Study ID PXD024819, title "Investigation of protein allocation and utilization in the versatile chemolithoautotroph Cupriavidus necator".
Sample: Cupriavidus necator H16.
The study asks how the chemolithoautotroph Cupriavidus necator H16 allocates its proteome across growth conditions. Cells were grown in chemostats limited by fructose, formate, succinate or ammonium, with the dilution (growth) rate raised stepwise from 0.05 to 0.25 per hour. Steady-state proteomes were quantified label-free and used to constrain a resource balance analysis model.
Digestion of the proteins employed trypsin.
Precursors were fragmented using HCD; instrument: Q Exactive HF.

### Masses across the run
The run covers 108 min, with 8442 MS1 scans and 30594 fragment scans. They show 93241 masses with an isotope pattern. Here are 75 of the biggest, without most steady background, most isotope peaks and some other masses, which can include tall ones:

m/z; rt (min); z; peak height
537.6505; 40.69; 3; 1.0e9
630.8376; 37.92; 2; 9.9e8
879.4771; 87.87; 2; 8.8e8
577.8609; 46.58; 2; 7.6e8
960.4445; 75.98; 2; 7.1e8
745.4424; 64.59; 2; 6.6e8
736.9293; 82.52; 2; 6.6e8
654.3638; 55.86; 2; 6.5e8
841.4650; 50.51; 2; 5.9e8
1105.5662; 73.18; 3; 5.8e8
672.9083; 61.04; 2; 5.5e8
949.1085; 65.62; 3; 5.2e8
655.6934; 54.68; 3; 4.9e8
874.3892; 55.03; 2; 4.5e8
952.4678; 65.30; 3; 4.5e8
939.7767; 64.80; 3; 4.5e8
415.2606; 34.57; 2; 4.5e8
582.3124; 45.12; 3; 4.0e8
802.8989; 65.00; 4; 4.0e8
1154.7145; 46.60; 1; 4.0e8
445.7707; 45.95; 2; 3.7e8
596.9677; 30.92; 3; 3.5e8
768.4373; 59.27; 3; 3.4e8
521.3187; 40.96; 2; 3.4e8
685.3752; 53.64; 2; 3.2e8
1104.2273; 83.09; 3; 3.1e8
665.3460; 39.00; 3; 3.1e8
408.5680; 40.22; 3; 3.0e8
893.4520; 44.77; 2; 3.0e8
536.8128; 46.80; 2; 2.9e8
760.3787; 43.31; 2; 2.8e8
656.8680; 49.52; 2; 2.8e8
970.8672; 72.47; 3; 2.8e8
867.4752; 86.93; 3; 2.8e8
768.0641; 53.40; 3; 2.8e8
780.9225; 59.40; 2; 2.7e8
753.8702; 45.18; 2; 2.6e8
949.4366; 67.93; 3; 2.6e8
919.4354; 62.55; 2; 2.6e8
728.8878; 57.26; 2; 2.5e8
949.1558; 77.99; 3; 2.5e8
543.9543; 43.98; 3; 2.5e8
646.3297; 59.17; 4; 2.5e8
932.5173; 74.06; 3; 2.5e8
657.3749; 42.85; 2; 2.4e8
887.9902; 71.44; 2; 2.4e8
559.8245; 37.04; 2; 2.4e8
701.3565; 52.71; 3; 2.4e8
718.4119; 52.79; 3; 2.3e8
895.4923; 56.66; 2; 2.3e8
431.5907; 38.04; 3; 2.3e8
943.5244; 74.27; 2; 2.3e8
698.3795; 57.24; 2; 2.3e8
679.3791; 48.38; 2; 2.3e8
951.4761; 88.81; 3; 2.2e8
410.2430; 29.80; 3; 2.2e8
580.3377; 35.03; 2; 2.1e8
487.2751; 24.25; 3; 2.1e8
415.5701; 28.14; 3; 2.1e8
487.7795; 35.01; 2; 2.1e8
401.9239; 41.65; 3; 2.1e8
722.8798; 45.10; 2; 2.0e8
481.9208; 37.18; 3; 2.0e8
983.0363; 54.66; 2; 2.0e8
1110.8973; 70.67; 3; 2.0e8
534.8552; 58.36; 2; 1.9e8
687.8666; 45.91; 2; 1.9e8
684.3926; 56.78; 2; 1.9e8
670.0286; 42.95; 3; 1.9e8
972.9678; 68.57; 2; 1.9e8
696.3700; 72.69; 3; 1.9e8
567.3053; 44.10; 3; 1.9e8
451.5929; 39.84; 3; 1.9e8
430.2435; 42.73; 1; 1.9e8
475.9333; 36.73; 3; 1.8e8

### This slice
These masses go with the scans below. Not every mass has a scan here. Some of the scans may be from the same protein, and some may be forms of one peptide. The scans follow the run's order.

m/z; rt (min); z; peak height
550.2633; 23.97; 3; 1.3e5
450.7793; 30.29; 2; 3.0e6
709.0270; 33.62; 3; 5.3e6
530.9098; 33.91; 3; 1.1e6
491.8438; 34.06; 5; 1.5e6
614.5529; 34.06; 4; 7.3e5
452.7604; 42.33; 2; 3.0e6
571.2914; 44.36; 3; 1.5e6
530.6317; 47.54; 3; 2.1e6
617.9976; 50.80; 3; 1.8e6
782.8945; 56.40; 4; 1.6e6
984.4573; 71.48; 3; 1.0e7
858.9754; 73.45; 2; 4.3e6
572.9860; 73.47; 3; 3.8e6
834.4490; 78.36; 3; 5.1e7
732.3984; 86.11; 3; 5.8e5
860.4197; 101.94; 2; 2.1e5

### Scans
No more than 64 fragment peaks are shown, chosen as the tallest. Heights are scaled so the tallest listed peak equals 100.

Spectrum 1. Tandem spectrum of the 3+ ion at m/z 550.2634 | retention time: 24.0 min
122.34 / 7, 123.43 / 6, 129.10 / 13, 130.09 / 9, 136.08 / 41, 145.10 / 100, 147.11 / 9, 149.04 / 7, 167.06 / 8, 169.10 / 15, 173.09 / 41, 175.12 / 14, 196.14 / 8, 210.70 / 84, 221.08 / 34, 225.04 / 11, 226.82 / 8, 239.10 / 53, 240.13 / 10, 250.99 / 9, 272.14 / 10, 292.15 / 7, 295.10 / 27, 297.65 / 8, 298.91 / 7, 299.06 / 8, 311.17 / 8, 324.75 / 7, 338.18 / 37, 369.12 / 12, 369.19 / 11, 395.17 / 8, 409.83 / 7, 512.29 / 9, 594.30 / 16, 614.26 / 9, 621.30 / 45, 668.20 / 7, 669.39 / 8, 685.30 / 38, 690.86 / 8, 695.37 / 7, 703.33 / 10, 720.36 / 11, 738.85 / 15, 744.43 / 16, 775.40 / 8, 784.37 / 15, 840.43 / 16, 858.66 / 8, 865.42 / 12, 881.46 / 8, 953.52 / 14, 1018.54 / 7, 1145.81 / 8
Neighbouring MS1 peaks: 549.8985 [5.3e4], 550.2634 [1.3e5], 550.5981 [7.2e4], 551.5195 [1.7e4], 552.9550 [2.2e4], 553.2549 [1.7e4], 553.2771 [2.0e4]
Top candidate: TAAEGHANLVAYM[+15.9949]ER - 0.90
Interpreted peaks:
m/z 145.10: a2
m/z 621.30: y5-CH4SO
m/z 136.08: imm(Y)
m/z 173.09: b2
m/z 685.30: y5
m/z 738.85: y13^2
m/z 784.37: y6
m/z 175.12: y1
m/z 865.42: b9
m/z 703.33: y12^2
m/z 614.26: y4
m/z 395.17: int(AEGH)
m/z 1018.54: y9-CH4SO

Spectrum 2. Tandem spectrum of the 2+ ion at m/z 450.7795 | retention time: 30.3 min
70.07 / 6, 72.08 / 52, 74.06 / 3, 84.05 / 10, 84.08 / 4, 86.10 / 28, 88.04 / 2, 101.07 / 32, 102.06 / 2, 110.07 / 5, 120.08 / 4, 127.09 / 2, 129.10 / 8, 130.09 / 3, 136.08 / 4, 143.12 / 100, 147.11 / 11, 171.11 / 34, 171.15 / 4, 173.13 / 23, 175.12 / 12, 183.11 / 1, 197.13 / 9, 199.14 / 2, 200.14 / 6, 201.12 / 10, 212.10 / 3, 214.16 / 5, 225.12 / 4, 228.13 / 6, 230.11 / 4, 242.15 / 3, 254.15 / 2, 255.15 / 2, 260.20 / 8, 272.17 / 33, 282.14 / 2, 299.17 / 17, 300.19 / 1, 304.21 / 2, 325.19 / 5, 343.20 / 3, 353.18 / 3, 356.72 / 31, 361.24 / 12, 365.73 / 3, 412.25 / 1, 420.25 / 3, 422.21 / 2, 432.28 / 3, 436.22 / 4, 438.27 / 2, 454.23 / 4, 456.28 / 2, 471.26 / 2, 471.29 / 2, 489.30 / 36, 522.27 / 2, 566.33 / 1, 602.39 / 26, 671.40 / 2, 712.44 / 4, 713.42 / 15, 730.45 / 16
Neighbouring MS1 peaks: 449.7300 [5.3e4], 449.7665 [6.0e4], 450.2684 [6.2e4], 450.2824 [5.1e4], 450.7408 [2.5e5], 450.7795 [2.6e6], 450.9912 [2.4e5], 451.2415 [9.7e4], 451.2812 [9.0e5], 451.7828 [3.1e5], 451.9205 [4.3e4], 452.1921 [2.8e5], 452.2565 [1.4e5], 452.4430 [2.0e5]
Top candidate: AVQLGATLK - 0.99
Interpreted peaks:
m/z 143.12: a2
m/z 72.08: imm(V)
m/z 489.30: y5
m/z 171.11: b2
m/z 101.07: imm(Q)
m/z 356.72: y7-H2O^2
m/z 86.10: imm(L/I)
m/z 602.39: y6
m/z 299.17: b3
m/z 730.45: y7
m/z 713.42: y7-NH3
m/z 361.24: y3
m/z 147.11: y1
m/z 84.05: imm(Q-NH3)
m/z 260.20: y2
m/z 129.10: y1-H2O
m/z 228.13: int(VQ)
m/z 200.14: int(VQ-CO)
m/z 214.16: int(QL-CO)
m/z 712.44: y7-H2O
m/z 84.08: imm(K-NH3)
m/z 230.11: int(GAT)
m/z 242.15: int(QL)
m/z 74.06: imm(T)
m/z 130.09: y1-NH3
m/z 365.73: y7^2
m/z 343.20: int(LGAT)
m/z 432.28: y4
m/z 212.10: int(GAT-H2O)
m/z 471.29: y5-H2O
m/z 282.14: b3-NH3
m/z 412.25: b4

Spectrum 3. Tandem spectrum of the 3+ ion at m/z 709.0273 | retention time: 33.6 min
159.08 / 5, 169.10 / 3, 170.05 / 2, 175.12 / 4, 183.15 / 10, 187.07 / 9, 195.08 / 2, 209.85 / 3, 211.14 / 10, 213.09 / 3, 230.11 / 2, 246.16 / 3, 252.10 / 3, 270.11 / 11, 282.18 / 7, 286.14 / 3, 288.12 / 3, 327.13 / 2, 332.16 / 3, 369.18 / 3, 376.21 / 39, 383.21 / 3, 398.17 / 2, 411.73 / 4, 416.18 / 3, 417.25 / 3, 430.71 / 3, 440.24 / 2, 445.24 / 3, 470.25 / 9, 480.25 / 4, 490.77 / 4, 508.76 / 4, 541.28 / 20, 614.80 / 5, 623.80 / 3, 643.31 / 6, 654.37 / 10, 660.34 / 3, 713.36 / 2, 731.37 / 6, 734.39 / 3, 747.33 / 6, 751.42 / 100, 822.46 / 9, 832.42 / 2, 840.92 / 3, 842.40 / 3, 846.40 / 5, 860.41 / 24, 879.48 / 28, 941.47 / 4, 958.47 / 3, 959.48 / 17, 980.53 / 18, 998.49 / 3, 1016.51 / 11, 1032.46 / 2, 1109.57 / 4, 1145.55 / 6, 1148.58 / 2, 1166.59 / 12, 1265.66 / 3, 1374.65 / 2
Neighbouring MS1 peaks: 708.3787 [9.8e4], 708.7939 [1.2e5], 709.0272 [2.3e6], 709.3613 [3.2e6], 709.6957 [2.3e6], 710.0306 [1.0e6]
Top candidate: LPAYGGTAEVGETGAPLASHAR - 0.80; else PLAYGGTAEVGETGAPLASHAR - 0.15
Interpreted peaks under the best match:
m/z 751.42: y7
m/z 376.21: y7^2
m/z 879.48: y9
m/z 860.41: b9
m/z 541.28: y5
m/z 980.53: y10
m/z 959.48: b10
m/z 1166.59: y12
m/z 1016.51: b11
m/z 270.11: int(GET-H2O)
m/z 183.15: a2
m/z 654.37: y6
m/z 211.14: b2
m/z 822.46: y8
m/z 187.07: int(GE)
m/z 470.25: y4
m/z 282.18: b3
m/z 1145.55: b12
m/z 731.37: b8
m/z 159.08: int(GT)
m/z 411.73: y8^2
m/z 1109.57: y11
m/z 175.12: y1
m/z 941.47: b10-H2O
m/z 490.77: y10^2
m/z 383.21: y3
m/z 169.10: int(PA)
m/z 332.16: int(PAY)
m/z 417.25: a4
m/z 734.39: y7-NH3
m/z 1265.66: y13
m/z 288.12: int(GET)
m/z 286.14: int(EVG)
m/z 842.40: b9-H2O
m/z 660.34: b7
m/z 445.24: b4
m/z 840.92: y18^2
m/z 998.49: b11-H2O
m/z 246.16: y2
m/z 1148.58: y12-H2O
m/z 230.11: int(GTA)
m/z 832.42: a9
m/z 440.24: y9^2
m/z 713.36: b8-H2O
m/z 1374.65: b15

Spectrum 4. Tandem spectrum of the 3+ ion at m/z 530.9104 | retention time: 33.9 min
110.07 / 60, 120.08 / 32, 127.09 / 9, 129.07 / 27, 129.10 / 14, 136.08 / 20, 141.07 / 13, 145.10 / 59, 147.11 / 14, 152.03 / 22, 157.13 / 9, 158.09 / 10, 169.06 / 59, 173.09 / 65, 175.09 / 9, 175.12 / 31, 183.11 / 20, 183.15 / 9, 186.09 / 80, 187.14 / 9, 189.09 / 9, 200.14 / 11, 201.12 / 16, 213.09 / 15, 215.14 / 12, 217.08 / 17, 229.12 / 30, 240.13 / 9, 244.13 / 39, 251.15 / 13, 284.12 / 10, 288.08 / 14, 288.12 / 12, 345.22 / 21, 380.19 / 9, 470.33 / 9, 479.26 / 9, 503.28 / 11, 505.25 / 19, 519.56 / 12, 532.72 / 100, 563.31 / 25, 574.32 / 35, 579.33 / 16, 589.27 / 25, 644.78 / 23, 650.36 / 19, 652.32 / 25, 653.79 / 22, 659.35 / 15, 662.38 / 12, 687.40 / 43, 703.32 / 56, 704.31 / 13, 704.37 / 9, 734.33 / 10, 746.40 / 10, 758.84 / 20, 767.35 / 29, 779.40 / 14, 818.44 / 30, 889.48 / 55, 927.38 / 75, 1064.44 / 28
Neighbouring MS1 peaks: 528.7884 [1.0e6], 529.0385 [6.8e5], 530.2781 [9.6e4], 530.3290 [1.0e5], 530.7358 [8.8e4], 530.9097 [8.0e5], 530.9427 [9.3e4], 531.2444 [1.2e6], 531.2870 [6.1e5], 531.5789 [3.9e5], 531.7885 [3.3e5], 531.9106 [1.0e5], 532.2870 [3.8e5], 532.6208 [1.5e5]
Top candidate: GQVEIHC[+57.0215]DFC[+57.0215]GLR - 0.99
Interpreted peaks:
m/z 532.72: y8^2
m/z 186.09: b2
m/z 927.38: y7
m/z 110.07: imm(H)
m/z 169.06: b2-NH3
m/z 703.32: y11^2
m/z 120.08: imm(F)
m/z 175.12: y1
m/z 229.12: int(VE)
m/z 767.35: y6
m/z 1064.44: y8
m/z 589.27: y9^2
m/z 652.32: y5
m/z 644.78: y10-H2O^2
m/z 653.79: y10^2
m/z 345.22: y3
m/z 758.84: y12-NH3^2
m/z 505.25: y4
m/z 201.12: int(VE-CO)
m/z 251.15: int(IH)
m/z 158.09: a2
m/z 380.19: int(EIH)
m/z 479.26: int(VEIH)

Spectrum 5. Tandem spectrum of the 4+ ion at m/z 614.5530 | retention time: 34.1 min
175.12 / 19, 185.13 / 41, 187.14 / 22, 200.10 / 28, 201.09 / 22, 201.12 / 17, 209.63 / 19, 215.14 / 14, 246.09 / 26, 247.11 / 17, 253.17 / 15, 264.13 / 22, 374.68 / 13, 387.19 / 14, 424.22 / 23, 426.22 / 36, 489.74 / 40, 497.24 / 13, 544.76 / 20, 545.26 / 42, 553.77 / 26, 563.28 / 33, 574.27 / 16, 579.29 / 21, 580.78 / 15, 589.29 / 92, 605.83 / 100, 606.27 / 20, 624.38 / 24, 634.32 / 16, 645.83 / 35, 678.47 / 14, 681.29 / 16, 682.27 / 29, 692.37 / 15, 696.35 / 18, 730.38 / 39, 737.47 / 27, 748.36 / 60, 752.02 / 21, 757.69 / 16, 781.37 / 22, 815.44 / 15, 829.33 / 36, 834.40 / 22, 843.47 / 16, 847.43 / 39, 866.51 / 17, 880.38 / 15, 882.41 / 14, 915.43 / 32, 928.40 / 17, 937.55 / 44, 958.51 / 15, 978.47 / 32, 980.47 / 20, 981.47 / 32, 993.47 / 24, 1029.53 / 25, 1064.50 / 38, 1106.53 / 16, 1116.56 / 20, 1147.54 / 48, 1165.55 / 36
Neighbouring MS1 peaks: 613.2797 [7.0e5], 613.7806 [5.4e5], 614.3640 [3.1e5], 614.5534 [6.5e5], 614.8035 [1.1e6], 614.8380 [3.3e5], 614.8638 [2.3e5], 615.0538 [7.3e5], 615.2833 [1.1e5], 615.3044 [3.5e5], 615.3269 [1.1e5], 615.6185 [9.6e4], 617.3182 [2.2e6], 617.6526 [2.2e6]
Top candidate: LAEGAHIADDATLAQMVNAHGHGR - 0.99
Interpreted peaks:
m/z 589.29: y11^2
m/z 748.36: y7
m/z 1147.54: b12-H2O
m/z 545.26: y10-NH3^2
m/z 185.13: b2
m/z 489.74: y9^2
m/z 847.43: y8
m/z 1064.50: b11
m/z 426.22: y4
m/z 1165.55: b12
m/z 645.83: y12^2
m/z 563.28: y5
m/z 978.47: y9
m/z 200.10: int(AQ)
m/z 553.77: y10^2
m/z 993.47: b10
m/z 424.22: y8^2
m/z 201.09: int(AE)
m/z 187.14: int(TL-CO)
m/z 781.37: y23^3
m/z 579.29: b6
m/z 175.12: y1
m/z 696.35: y13^2
m/z 574.27: b12-H2O^2
m/z 634.32: y6
m/z 1106.53: y10
m/z 757.69: y22^3
m/z 692.37: b7
m/z 882.41: y17^2
m/z 215.14: int(TL)
m/z 374.68: y7^2
m/z 497.24: b10^2

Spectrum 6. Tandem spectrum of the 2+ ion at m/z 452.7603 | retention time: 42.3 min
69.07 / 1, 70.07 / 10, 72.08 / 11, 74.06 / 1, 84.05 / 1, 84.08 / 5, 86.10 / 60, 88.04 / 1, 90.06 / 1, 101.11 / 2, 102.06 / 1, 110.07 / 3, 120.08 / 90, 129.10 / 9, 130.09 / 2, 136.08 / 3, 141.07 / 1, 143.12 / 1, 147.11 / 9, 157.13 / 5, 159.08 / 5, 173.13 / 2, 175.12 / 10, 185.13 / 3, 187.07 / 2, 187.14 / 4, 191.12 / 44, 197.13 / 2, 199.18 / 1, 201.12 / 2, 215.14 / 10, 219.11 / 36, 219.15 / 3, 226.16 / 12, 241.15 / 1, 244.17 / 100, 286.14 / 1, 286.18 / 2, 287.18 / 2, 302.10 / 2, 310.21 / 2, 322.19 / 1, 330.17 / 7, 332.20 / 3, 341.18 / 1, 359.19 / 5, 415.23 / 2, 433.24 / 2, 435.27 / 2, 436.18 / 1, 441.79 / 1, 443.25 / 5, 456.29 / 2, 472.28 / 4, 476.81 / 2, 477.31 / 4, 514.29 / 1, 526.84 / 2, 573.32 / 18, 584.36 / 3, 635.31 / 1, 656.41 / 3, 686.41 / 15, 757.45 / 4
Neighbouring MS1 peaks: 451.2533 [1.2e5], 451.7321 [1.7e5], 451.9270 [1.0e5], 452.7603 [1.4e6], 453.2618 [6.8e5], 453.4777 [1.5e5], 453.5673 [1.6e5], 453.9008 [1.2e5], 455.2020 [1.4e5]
Top candidate: FAITLDPK - 0.99
Interpreted peaks:
m/z 244.17: y2
m/z 120.08: imm(F)
m/z 86.10: imm(L/I)
m/z 191.12: a2
m/z 219.11: b2
m/z 573.32: y5
m/z 686.41: y6
m/z 226.16: y2-H2O
m/z 215.14: int(IT)
m/z 70.07: imm(P)
m/z 147.11: y1
m/z 129.10: y1-H2O
m/z 330.17: int(TLD)
m/z 84.08: imm(K-NH3)
m/z 443.25: int(ITLD)
m/z 157.13: int(AI-CO)
m/z 359.19: y3
m/z 187.14: int(IT-CO)
m/z 757.45: y7
m/z 472.28: y4
m/z 332.20: b3
m/z 185.13: int(AI)
m/z 286.18: int(AIT)
m/z 433.24: b4
m/z 101.11: imm(K)
m/z 415.23: b4-H2O
m/z 130.09: y1-NH3
m/z 197.13: int(IT-H2O)
m/z 88.04: imm(D)
m/z 74.06: imm(T)
m/z 341.18: y3-H2O

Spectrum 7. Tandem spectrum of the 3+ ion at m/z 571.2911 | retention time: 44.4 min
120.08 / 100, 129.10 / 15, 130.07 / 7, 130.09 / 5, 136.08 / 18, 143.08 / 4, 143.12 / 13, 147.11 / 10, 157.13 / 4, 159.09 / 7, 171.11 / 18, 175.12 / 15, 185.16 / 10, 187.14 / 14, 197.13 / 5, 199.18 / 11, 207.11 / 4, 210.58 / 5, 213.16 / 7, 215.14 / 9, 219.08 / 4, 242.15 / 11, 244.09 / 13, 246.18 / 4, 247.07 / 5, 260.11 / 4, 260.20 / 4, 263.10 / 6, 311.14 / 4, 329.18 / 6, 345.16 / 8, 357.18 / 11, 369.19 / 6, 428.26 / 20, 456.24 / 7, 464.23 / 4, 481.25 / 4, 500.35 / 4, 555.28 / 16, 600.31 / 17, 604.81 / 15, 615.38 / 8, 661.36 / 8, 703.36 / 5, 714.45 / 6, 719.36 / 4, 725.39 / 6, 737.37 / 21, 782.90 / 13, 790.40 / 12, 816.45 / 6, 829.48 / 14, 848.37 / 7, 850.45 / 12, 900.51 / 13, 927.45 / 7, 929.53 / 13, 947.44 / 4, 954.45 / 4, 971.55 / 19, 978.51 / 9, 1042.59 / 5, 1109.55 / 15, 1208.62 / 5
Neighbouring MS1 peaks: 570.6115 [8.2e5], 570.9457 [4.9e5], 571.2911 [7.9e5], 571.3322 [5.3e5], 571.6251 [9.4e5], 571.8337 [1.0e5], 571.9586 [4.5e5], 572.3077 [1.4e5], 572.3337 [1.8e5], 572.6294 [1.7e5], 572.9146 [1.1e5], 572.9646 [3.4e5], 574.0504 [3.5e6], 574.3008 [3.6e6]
Top candidate: FN[+0.9840]GALVMQLHGDGPVR - 0.99
Interpreted peaks:
m/z 120.08: imm(F)
m/z 737.37: y7
m/z 428.26: y4
m/z 600.31: y6
m/z 555.28: y10^2
m/z 604.81: y11^2
m/z 1109.55: y10
m/z 175.12: y1
m/z 244.09: int(N[+0.9840]GA)
m/z 782.90: y15^2
m/z 850.45: y8
m/z 357.18: int(N[+0.9840]GAL)
m/z 242.15: int(QL)
m/z 185.16: int(LV-CO)
m/z 978.51: y9
m/z 661.36: y12^2
m/z 213.16: int(LV)
m/z 263.10: b2
m/z 369.19: y7^2
m/z 725.39: y14^2
m/z 1208.62: y11
m/z 197.13: int(PV)
m/z 260.11: int(MQ)
m/z 481.25: y9-NH3^2
m/z 719.36: y7-H2O

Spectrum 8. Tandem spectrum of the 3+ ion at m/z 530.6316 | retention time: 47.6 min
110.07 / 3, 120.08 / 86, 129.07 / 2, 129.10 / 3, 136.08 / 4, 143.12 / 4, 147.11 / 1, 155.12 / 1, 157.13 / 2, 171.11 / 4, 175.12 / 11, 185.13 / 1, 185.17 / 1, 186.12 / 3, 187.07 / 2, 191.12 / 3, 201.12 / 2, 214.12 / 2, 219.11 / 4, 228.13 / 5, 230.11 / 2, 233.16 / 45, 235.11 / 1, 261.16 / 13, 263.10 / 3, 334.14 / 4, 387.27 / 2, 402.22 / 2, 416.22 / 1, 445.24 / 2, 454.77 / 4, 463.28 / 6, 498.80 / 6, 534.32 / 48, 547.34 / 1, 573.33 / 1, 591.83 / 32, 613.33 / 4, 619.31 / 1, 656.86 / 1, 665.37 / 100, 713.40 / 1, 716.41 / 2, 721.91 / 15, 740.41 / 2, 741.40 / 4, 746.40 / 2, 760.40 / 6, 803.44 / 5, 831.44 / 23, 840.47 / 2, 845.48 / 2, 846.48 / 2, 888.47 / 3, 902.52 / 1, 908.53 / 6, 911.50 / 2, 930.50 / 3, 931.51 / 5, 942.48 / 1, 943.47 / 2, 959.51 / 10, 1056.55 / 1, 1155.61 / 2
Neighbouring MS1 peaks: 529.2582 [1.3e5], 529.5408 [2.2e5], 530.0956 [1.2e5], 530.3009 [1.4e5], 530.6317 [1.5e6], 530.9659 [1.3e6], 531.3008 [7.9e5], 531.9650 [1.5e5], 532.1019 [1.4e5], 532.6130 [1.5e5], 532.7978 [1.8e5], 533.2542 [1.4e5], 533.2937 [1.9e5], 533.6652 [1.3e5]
Top candidate: FLFDAAPVRGELVR - 0.99
Interpreted peaks:
m/z 665.37: y12^2
m/z 120.08: imm(F)
m/z 534.32: y10^2
m/z 233.16: a2
m/z 591.83: y11^2
m/z 721.91: y13^2
m/z 261.16: b2
m/z 175.12: y1
m/z 463.28: y8^2
m/z 908.53: y8-NH3
m/z 498.80: y9^2
m/z 334.14: int(FDA)
m/z 454.77: y8-NH3^2
m/z 263.10: int(FD)
m/z 387.27: y3
m/z 187.07: int(DA)
m/z 573.33: y5
m/z 235.11: int(FD-CO)
m/z 656.86: y12-NH3^2

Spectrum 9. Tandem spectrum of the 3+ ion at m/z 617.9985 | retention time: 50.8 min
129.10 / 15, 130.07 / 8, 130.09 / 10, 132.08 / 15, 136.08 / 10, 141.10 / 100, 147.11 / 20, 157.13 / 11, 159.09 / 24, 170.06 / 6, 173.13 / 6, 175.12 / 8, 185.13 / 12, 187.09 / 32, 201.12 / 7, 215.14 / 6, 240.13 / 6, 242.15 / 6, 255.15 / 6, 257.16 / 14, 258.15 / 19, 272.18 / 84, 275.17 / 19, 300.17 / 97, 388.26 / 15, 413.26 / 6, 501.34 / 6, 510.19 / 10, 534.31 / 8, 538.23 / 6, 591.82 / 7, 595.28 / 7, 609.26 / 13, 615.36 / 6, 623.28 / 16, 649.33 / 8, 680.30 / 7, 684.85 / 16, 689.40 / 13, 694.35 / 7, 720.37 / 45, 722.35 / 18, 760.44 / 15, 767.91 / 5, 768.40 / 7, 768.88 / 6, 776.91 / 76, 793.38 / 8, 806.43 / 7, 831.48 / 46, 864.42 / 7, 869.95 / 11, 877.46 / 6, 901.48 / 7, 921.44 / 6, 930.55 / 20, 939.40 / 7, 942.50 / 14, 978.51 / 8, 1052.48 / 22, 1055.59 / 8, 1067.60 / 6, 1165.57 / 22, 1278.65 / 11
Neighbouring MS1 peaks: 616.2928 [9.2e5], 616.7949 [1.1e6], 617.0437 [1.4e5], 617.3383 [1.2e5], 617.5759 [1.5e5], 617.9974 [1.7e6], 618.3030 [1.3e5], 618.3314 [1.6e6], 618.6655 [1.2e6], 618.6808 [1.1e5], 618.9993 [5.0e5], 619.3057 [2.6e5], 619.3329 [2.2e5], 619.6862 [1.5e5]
Top candidate: LWLAADDHVAAGMLLQK - 0.99
Interpreted peaks:
m/z 300.17: b2
m/z 272.18: a2
m/z 776.91: y15^2
m/z 831.48: y8
m/z 720.37: y14^2
m/z 159.09: imm(W)
m/z 930.55: y9
m/z 147.11: y1
m/z 258.15: y2-NH3
m/z 275.17: y2
m/z 684.85: y13^2
m/z 388.26: y3
m/z 760.44: y7
m/z 129.10: y1-H2O
m/z 257.16: y2-H2O
m/z 689.40: y6
m/z 185.13: int(LA)
m/z 869.95: y16^2
m/z 157.13: int(LA-CO)
m/z 130.09: y1-NH3
m/z 534.31: y10^2
m/z 649.33: y12^2
m/z 591.82: y11^2
m/z 768.40: y15-NH3^2
m/z 615.36: y5-NH3
m/z 1067.60: y10
m/z 413.26: b3
m/z 242.15: int(LQ)
m/z 501.34: y4
m/z 767.91: y15-H2O^2

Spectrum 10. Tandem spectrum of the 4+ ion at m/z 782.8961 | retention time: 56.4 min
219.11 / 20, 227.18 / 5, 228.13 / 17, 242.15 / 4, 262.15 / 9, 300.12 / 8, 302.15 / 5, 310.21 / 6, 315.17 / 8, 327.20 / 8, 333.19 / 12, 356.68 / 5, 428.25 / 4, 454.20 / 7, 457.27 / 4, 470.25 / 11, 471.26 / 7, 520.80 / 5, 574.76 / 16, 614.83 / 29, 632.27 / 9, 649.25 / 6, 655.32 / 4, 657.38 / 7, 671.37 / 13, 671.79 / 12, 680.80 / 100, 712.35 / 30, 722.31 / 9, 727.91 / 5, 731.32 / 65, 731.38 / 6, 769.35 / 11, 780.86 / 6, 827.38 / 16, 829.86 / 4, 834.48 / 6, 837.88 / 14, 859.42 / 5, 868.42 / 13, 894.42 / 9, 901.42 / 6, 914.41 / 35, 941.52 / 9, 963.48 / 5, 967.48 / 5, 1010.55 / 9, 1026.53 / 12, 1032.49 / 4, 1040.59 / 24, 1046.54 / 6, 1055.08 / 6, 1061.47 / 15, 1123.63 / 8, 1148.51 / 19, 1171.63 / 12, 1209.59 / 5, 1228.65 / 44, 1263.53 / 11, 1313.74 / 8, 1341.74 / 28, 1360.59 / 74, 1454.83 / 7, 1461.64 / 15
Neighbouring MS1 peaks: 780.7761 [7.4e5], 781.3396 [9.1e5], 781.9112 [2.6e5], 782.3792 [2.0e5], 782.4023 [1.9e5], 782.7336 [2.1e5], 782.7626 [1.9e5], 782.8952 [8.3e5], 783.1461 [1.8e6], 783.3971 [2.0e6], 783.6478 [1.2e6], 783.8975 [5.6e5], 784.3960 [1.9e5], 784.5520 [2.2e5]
Top candidate: FALDQRPLVMGILNVTPDSFSDGGQHASR - 0.99
Interpreted peaks:
m/z 680.80: y13^2
m/z 1360.59: y13
m/z 731.32: y14^2
m/z 1228.65: b11
m/z 914.41: y9
m/z 712.35: y7
m/z 614.83: b11^2
m/z 1341.74: b12
m/z 1040.59: b9
m/z 219.11: b2
m/z 1148.51: y11
m/z 228.13: int(LN)
m/z 827.38: y8
m/z 574.76: y11^2
m/z 1461.64: y14
m/z 1061.47: y10
m/z 837.88: y16^2
m/z 671.37: b12^2
m/z 671.79: y13-H2O^2
m/z 333.19: y3
m/z 1171.63: b10
m/z 1263.53: y12
m/z 470.25: y4
m/z 894.42: y17^2
m/z 941.52: b8
m/z 632.27: y12^2
m/z 262.15: y2
m/z 722.31: y14-H2O^2
m/z 315.17: int(NVT)
m/z 300.12: int(PDS)
m/z 327.20: int(LNV)
m/z 1313.74: a12
m/z 1454.83: b13
m/z 454.20: y13^3
m/z 471.26: b8^2
m/z 780.86: y15^2
m/z 834.48: b15^2
m/z 731.38: b6
m/z 649.25: int(PDSFSD)
m/z 310.21: int(PLV)
m/z 356.68: y7^2
m/z 520.80: b9^2
m/z 727.91: b13^2
m/z 302.15: int(MGI)
m/z 227.18: int(IL)
m/z 655.32: y6
m/z 428.25: int(LNVT)

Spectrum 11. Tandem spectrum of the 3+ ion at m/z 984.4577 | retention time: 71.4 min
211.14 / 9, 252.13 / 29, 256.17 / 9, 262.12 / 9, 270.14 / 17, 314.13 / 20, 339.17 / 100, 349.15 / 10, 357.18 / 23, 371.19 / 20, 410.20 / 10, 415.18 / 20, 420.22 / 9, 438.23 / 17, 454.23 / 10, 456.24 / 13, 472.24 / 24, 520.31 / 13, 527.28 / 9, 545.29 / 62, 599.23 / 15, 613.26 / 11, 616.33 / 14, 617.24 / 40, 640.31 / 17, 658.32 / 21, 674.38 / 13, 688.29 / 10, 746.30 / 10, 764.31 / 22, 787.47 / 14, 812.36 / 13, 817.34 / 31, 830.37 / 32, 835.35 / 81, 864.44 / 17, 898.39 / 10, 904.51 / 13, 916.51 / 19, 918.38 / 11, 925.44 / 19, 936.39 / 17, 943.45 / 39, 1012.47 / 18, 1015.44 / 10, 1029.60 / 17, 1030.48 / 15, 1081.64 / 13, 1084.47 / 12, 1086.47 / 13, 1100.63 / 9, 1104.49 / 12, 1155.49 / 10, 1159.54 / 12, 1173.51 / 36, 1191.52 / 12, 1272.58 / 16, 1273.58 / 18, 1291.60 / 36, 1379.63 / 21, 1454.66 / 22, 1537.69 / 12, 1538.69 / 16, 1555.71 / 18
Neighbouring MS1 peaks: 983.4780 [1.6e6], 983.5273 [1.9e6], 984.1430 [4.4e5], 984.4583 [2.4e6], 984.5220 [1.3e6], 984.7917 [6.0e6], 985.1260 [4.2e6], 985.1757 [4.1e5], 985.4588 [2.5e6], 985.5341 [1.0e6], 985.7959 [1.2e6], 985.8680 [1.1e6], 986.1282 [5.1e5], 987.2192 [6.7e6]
Top candidate: unassigned

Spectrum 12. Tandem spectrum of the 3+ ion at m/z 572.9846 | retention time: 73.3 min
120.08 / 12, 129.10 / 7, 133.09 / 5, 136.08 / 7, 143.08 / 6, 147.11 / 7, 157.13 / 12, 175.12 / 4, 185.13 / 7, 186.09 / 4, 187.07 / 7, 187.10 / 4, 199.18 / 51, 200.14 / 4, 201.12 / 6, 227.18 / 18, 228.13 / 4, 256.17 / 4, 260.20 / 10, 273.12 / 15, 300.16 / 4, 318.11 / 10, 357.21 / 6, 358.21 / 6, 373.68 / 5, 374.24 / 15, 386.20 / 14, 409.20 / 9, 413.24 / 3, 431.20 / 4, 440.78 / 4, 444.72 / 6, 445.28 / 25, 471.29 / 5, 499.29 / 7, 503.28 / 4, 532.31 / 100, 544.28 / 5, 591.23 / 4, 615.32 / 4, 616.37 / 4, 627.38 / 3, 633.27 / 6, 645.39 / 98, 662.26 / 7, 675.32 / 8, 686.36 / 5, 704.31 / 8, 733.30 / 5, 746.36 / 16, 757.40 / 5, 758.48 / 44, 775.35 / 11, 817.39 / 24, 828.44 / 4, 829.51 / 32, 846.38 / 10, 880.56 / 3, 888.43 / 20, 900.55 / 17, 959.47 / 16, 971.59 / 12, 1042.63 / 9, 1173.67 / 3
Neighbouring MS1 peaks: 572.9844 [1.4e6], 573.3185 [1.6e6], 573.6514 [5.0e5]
Top candidate: LLGEMMAAAALLSANLK - 0.99
Interpreted peaks:
m/z 532.31: y5
m/z 645.39: y6
m/z 199.18: a2
m/z 758.48: y7
m/z 829.51: y8
m/z 445.28: y4
m/z 817.39: b8
m/z 888.43: b9
m/z 227.18: b2
m/z 900.55: y9
m/z 746.36: b7
m/z 959.47: b10
m/z 374.24: y3
m/z 273.12: int(SAN)
m/z 386.20: int(LSAN)
m/z 971.59: y10
m/z 157.13: int(AL-CO)
m/z 260.20: y2
m/z 318.11: int(GEM)
m/z 1042.63: y11
m/z 675.32: b6
m/z 147.11: y1
m/z 187.07: int(GE)
m/z 129.10: y1-H2O
m/z 185.13: int(AL)
m/z 201.12: int(LS)
m/z 143.08: int(AA)
m/z 357.21: y3-NH3
m/z 544.28: b5
m/z 256.17: int(AAL)
m/z 300.16: int(LGE)
m/z 186.09: int(AN)
m/z 431.20: int(LGEM)
m/z 228.13: int(NL)
m/z 200.14: int(NL-CO)
m/z 627.38: y6-H2O
m/z 413.24: b4
m/z 1173.67: y12

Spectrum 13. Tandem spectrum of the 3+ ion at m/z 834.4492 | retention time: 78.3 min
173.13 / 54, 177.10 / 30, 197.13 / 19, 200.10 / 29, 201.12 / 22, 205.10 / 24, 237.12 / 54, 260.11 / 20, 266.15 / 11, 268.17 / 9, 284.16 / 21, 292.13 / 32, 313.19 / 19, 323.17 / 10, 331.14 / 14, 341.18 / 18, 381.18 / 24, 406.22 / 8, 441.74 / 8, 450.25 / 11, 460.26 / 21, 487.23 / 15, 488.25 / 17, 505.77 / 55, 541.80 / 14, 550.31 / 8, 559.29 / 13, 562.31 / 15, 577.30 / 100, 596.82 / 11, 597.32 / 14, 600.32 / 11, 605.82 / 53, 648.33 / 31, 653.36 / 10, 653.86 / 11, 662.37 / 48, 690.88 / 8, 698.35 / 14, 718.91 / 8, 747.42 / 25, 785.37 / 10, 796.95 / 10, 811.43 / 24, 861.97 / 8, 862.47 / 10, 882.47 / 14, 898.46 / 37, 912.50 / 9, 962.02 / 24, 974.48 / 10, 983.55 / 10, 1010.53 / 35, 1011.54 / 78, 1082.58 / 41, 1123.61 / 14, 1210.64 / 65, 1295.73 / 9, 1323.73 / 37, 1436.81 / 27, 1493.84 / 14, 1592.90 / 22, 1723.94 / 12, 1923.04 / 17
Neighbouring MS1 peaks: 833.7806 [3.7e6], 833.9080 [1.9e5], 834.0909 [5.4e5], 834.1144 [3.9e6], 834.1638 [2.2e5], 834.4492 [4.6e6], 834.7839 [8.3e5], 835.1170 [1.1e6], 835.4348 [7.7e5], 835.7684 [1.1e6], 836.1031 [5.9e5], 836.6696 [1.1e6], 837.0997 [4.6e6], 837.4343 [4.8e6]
Top candidate: no confident match

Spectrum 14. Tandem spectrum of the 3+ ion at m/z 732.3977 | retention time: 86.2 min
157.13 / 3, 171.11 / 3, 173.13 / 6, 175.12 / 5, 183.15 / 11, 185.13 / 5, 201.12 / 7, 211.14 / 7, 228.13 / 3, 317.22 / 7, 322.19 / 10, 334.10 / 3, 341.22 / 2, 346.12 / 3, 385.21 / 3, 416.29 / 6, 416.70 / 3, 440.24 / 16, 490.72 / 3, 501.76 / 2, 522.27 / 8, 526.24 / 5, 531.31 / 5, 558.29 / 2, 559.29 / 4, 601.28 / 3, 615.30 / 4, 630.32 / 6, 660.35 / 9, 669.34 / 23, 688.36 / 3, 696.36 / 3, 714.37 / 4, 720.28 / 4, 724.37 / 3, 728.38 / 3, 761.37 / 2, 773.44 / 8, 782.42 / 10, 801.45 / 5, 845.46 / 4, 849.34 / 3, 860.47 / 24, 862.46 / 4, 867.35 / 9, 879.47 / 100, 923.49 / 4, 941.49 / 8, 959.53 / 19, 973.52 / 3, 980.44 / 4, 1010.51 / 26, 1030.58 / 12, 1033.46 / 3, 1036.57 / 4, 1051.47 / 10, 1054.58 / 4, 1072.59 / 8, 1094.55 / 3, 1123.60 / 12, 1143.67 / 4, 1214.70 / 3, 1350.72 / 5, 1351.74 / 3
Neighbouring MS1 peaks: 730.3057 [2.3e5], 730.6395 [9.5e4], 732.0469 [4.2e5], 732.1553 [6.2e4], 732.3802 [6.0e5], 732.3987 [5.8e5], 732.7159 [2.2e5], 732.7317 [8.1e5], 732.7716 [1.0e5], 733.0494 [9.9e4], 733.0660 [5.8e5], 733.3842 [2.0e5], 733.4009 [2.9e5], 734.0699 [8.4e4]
Top candidate: VTTTDTLLGGLLMPLFAEFR - 0.99
Interpreted peaks:
m/z 879.47: y7
m/z 1010.51: y8
m/z 669.34: y5
m/z 440.24: y7^2
m/z 1123.60: y9
m/z 183.15: int(PL-CO)
m/z 782.42: y6
m/z 322.19: y2
m/z 1072.59: b11
m/z 941.49: b10-H2O
m/z 522.27: y4
m/z 211.14: int(PL)
m/z 201.12: b2
m/z 173.13: a2
m/z 1350.72: y12
m/z 175.12: y1
m/z 714.37: b7-H2O
m/z 1054.58: b11-H2O
m/z 845.46: b8
m/z 171.11: int(LG)
m/z 228.13: int(LGG)
m/z 385.21: b4-H2O
m/z 601.28: b6-H2O
m/z 341.22: int(LLGG)
m/z 558.29: int(PLFAE)

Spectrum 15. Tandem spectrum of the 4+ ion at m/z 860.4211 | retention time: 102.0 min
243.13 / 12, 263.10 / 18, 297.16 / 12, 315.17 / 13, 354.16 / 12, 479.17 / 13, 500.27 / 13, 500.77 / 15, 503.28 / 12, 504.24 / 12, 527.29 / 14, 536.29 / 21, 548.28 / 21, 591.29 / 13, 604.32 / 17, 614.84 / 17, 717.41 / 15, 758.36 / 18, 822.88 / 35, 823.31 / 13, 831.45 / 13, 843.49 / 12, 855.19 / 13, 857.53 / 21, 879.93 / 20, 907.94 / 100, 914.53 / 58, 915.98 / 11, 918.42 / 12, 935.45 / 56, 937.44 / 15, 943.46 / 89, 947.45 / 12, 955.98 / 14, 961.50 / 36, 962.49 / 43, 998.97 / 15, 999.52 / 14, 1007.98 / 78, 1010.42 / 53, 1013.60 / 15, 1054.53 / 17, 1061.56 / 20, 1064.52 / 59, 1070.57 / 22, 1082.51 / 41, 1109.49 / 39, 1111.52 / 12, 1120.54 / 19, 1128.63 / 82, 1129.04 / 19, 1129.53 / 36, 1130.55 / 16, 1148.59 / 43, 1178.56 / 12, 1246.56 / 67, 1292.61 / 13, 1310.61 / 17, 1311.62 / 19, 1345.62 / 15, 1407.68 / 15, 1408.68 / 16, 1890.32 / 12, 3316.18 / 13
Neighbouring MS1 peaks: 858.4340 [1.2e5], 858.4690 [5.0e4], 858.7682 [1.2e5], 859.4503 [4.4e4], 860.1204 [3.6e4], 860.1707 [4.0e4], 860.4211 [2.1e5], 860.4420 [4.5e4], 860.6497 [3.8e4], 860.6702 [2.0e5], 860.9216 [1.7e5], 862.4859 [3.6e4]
Top candidate: no peptide assigned

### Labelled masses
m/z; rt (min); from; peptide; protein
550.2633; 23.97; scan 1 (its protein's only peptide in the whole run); TAAEGHANLVAYM[+15.9949]ER; Glutathione S-transferase family protein (Q0KC15) (rests on one peptide)
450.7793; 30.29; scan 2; AVQLGATLK; Heat shock protein 33 (HSP33) (Q0KCD9)
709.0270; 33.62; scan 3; LPAYGGTAEVGETGAPLASHAR (uncertain); Heat shock protein 33 (HSP33) (Q0KCD9), if the peptide is right
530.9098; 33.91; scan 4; GQVEIHC[+57.0215]DFC[+57.0215]GLR; Heat shock protein 33 (HSP33) (Q0KCD9)
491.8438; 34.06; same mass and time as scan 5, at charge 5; LAEGAHIADDATLAQMVNAHGHGR; Heat shock protein 33 (HSP33) (Q0KCD9)
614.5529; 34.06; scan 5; LAEGAHIADDATLAQMVNAHGHGR; Heat shock protein 33 (HSP33) (Q0KCD9)
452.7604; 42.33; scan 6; FAITLDPK; Heat shock protein 33 (HSP33) (Q0KCD9)
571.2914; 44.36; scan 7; FN[+0.9840]GALVMQLHGDGPVR; Heat shock protein 33 (HSP33) (Q0KCD9)
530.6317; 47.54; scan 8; FLFDAAPVRGELVR; Heat shock protein 33 (HSP33) (Q0KCD9)
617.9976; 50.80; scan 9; LWLAADDHVAAGMLLQK; Heat shock protein 33 (HSP33) (Q0KCD9)
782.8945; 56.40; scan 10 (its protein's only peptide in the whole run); FALDQRPLVMGILNVTPDSFSDGGQHASR; folP (rests on one peptide)
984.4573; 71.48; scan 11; unlabelled; -
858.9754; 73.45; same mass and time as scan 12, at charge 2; LLGEMMAAAALLSANLK; Heat shock protein 33 (HSP33) (Q0KCD9)
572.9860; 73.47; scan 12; LLGEMMAAAALLSANLK; Heat shock protein 33 (HSP33) (Q0KCD9)
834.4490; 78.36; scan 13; unlabelled; -
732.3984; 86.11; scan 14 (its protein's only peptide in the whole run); VTTTDTLLGGLLMPLFAEFR; LysR family transcriptional regulator (Q0KAH0) (rests on one peptide)
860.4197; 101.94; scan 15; unlabelled; -

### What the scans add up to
- Scans 2, 4, 5, 6, 7, 8, 9 and 12: 8 peptides of Heat shock protein 33 (HSP33) (H16_A1191, Q0KCD9). These scans cover residues 13-26, 47-79, 97-128, 171-187, 219-227 and 292-304 of its 333 residues. Scan 3 may belong here too.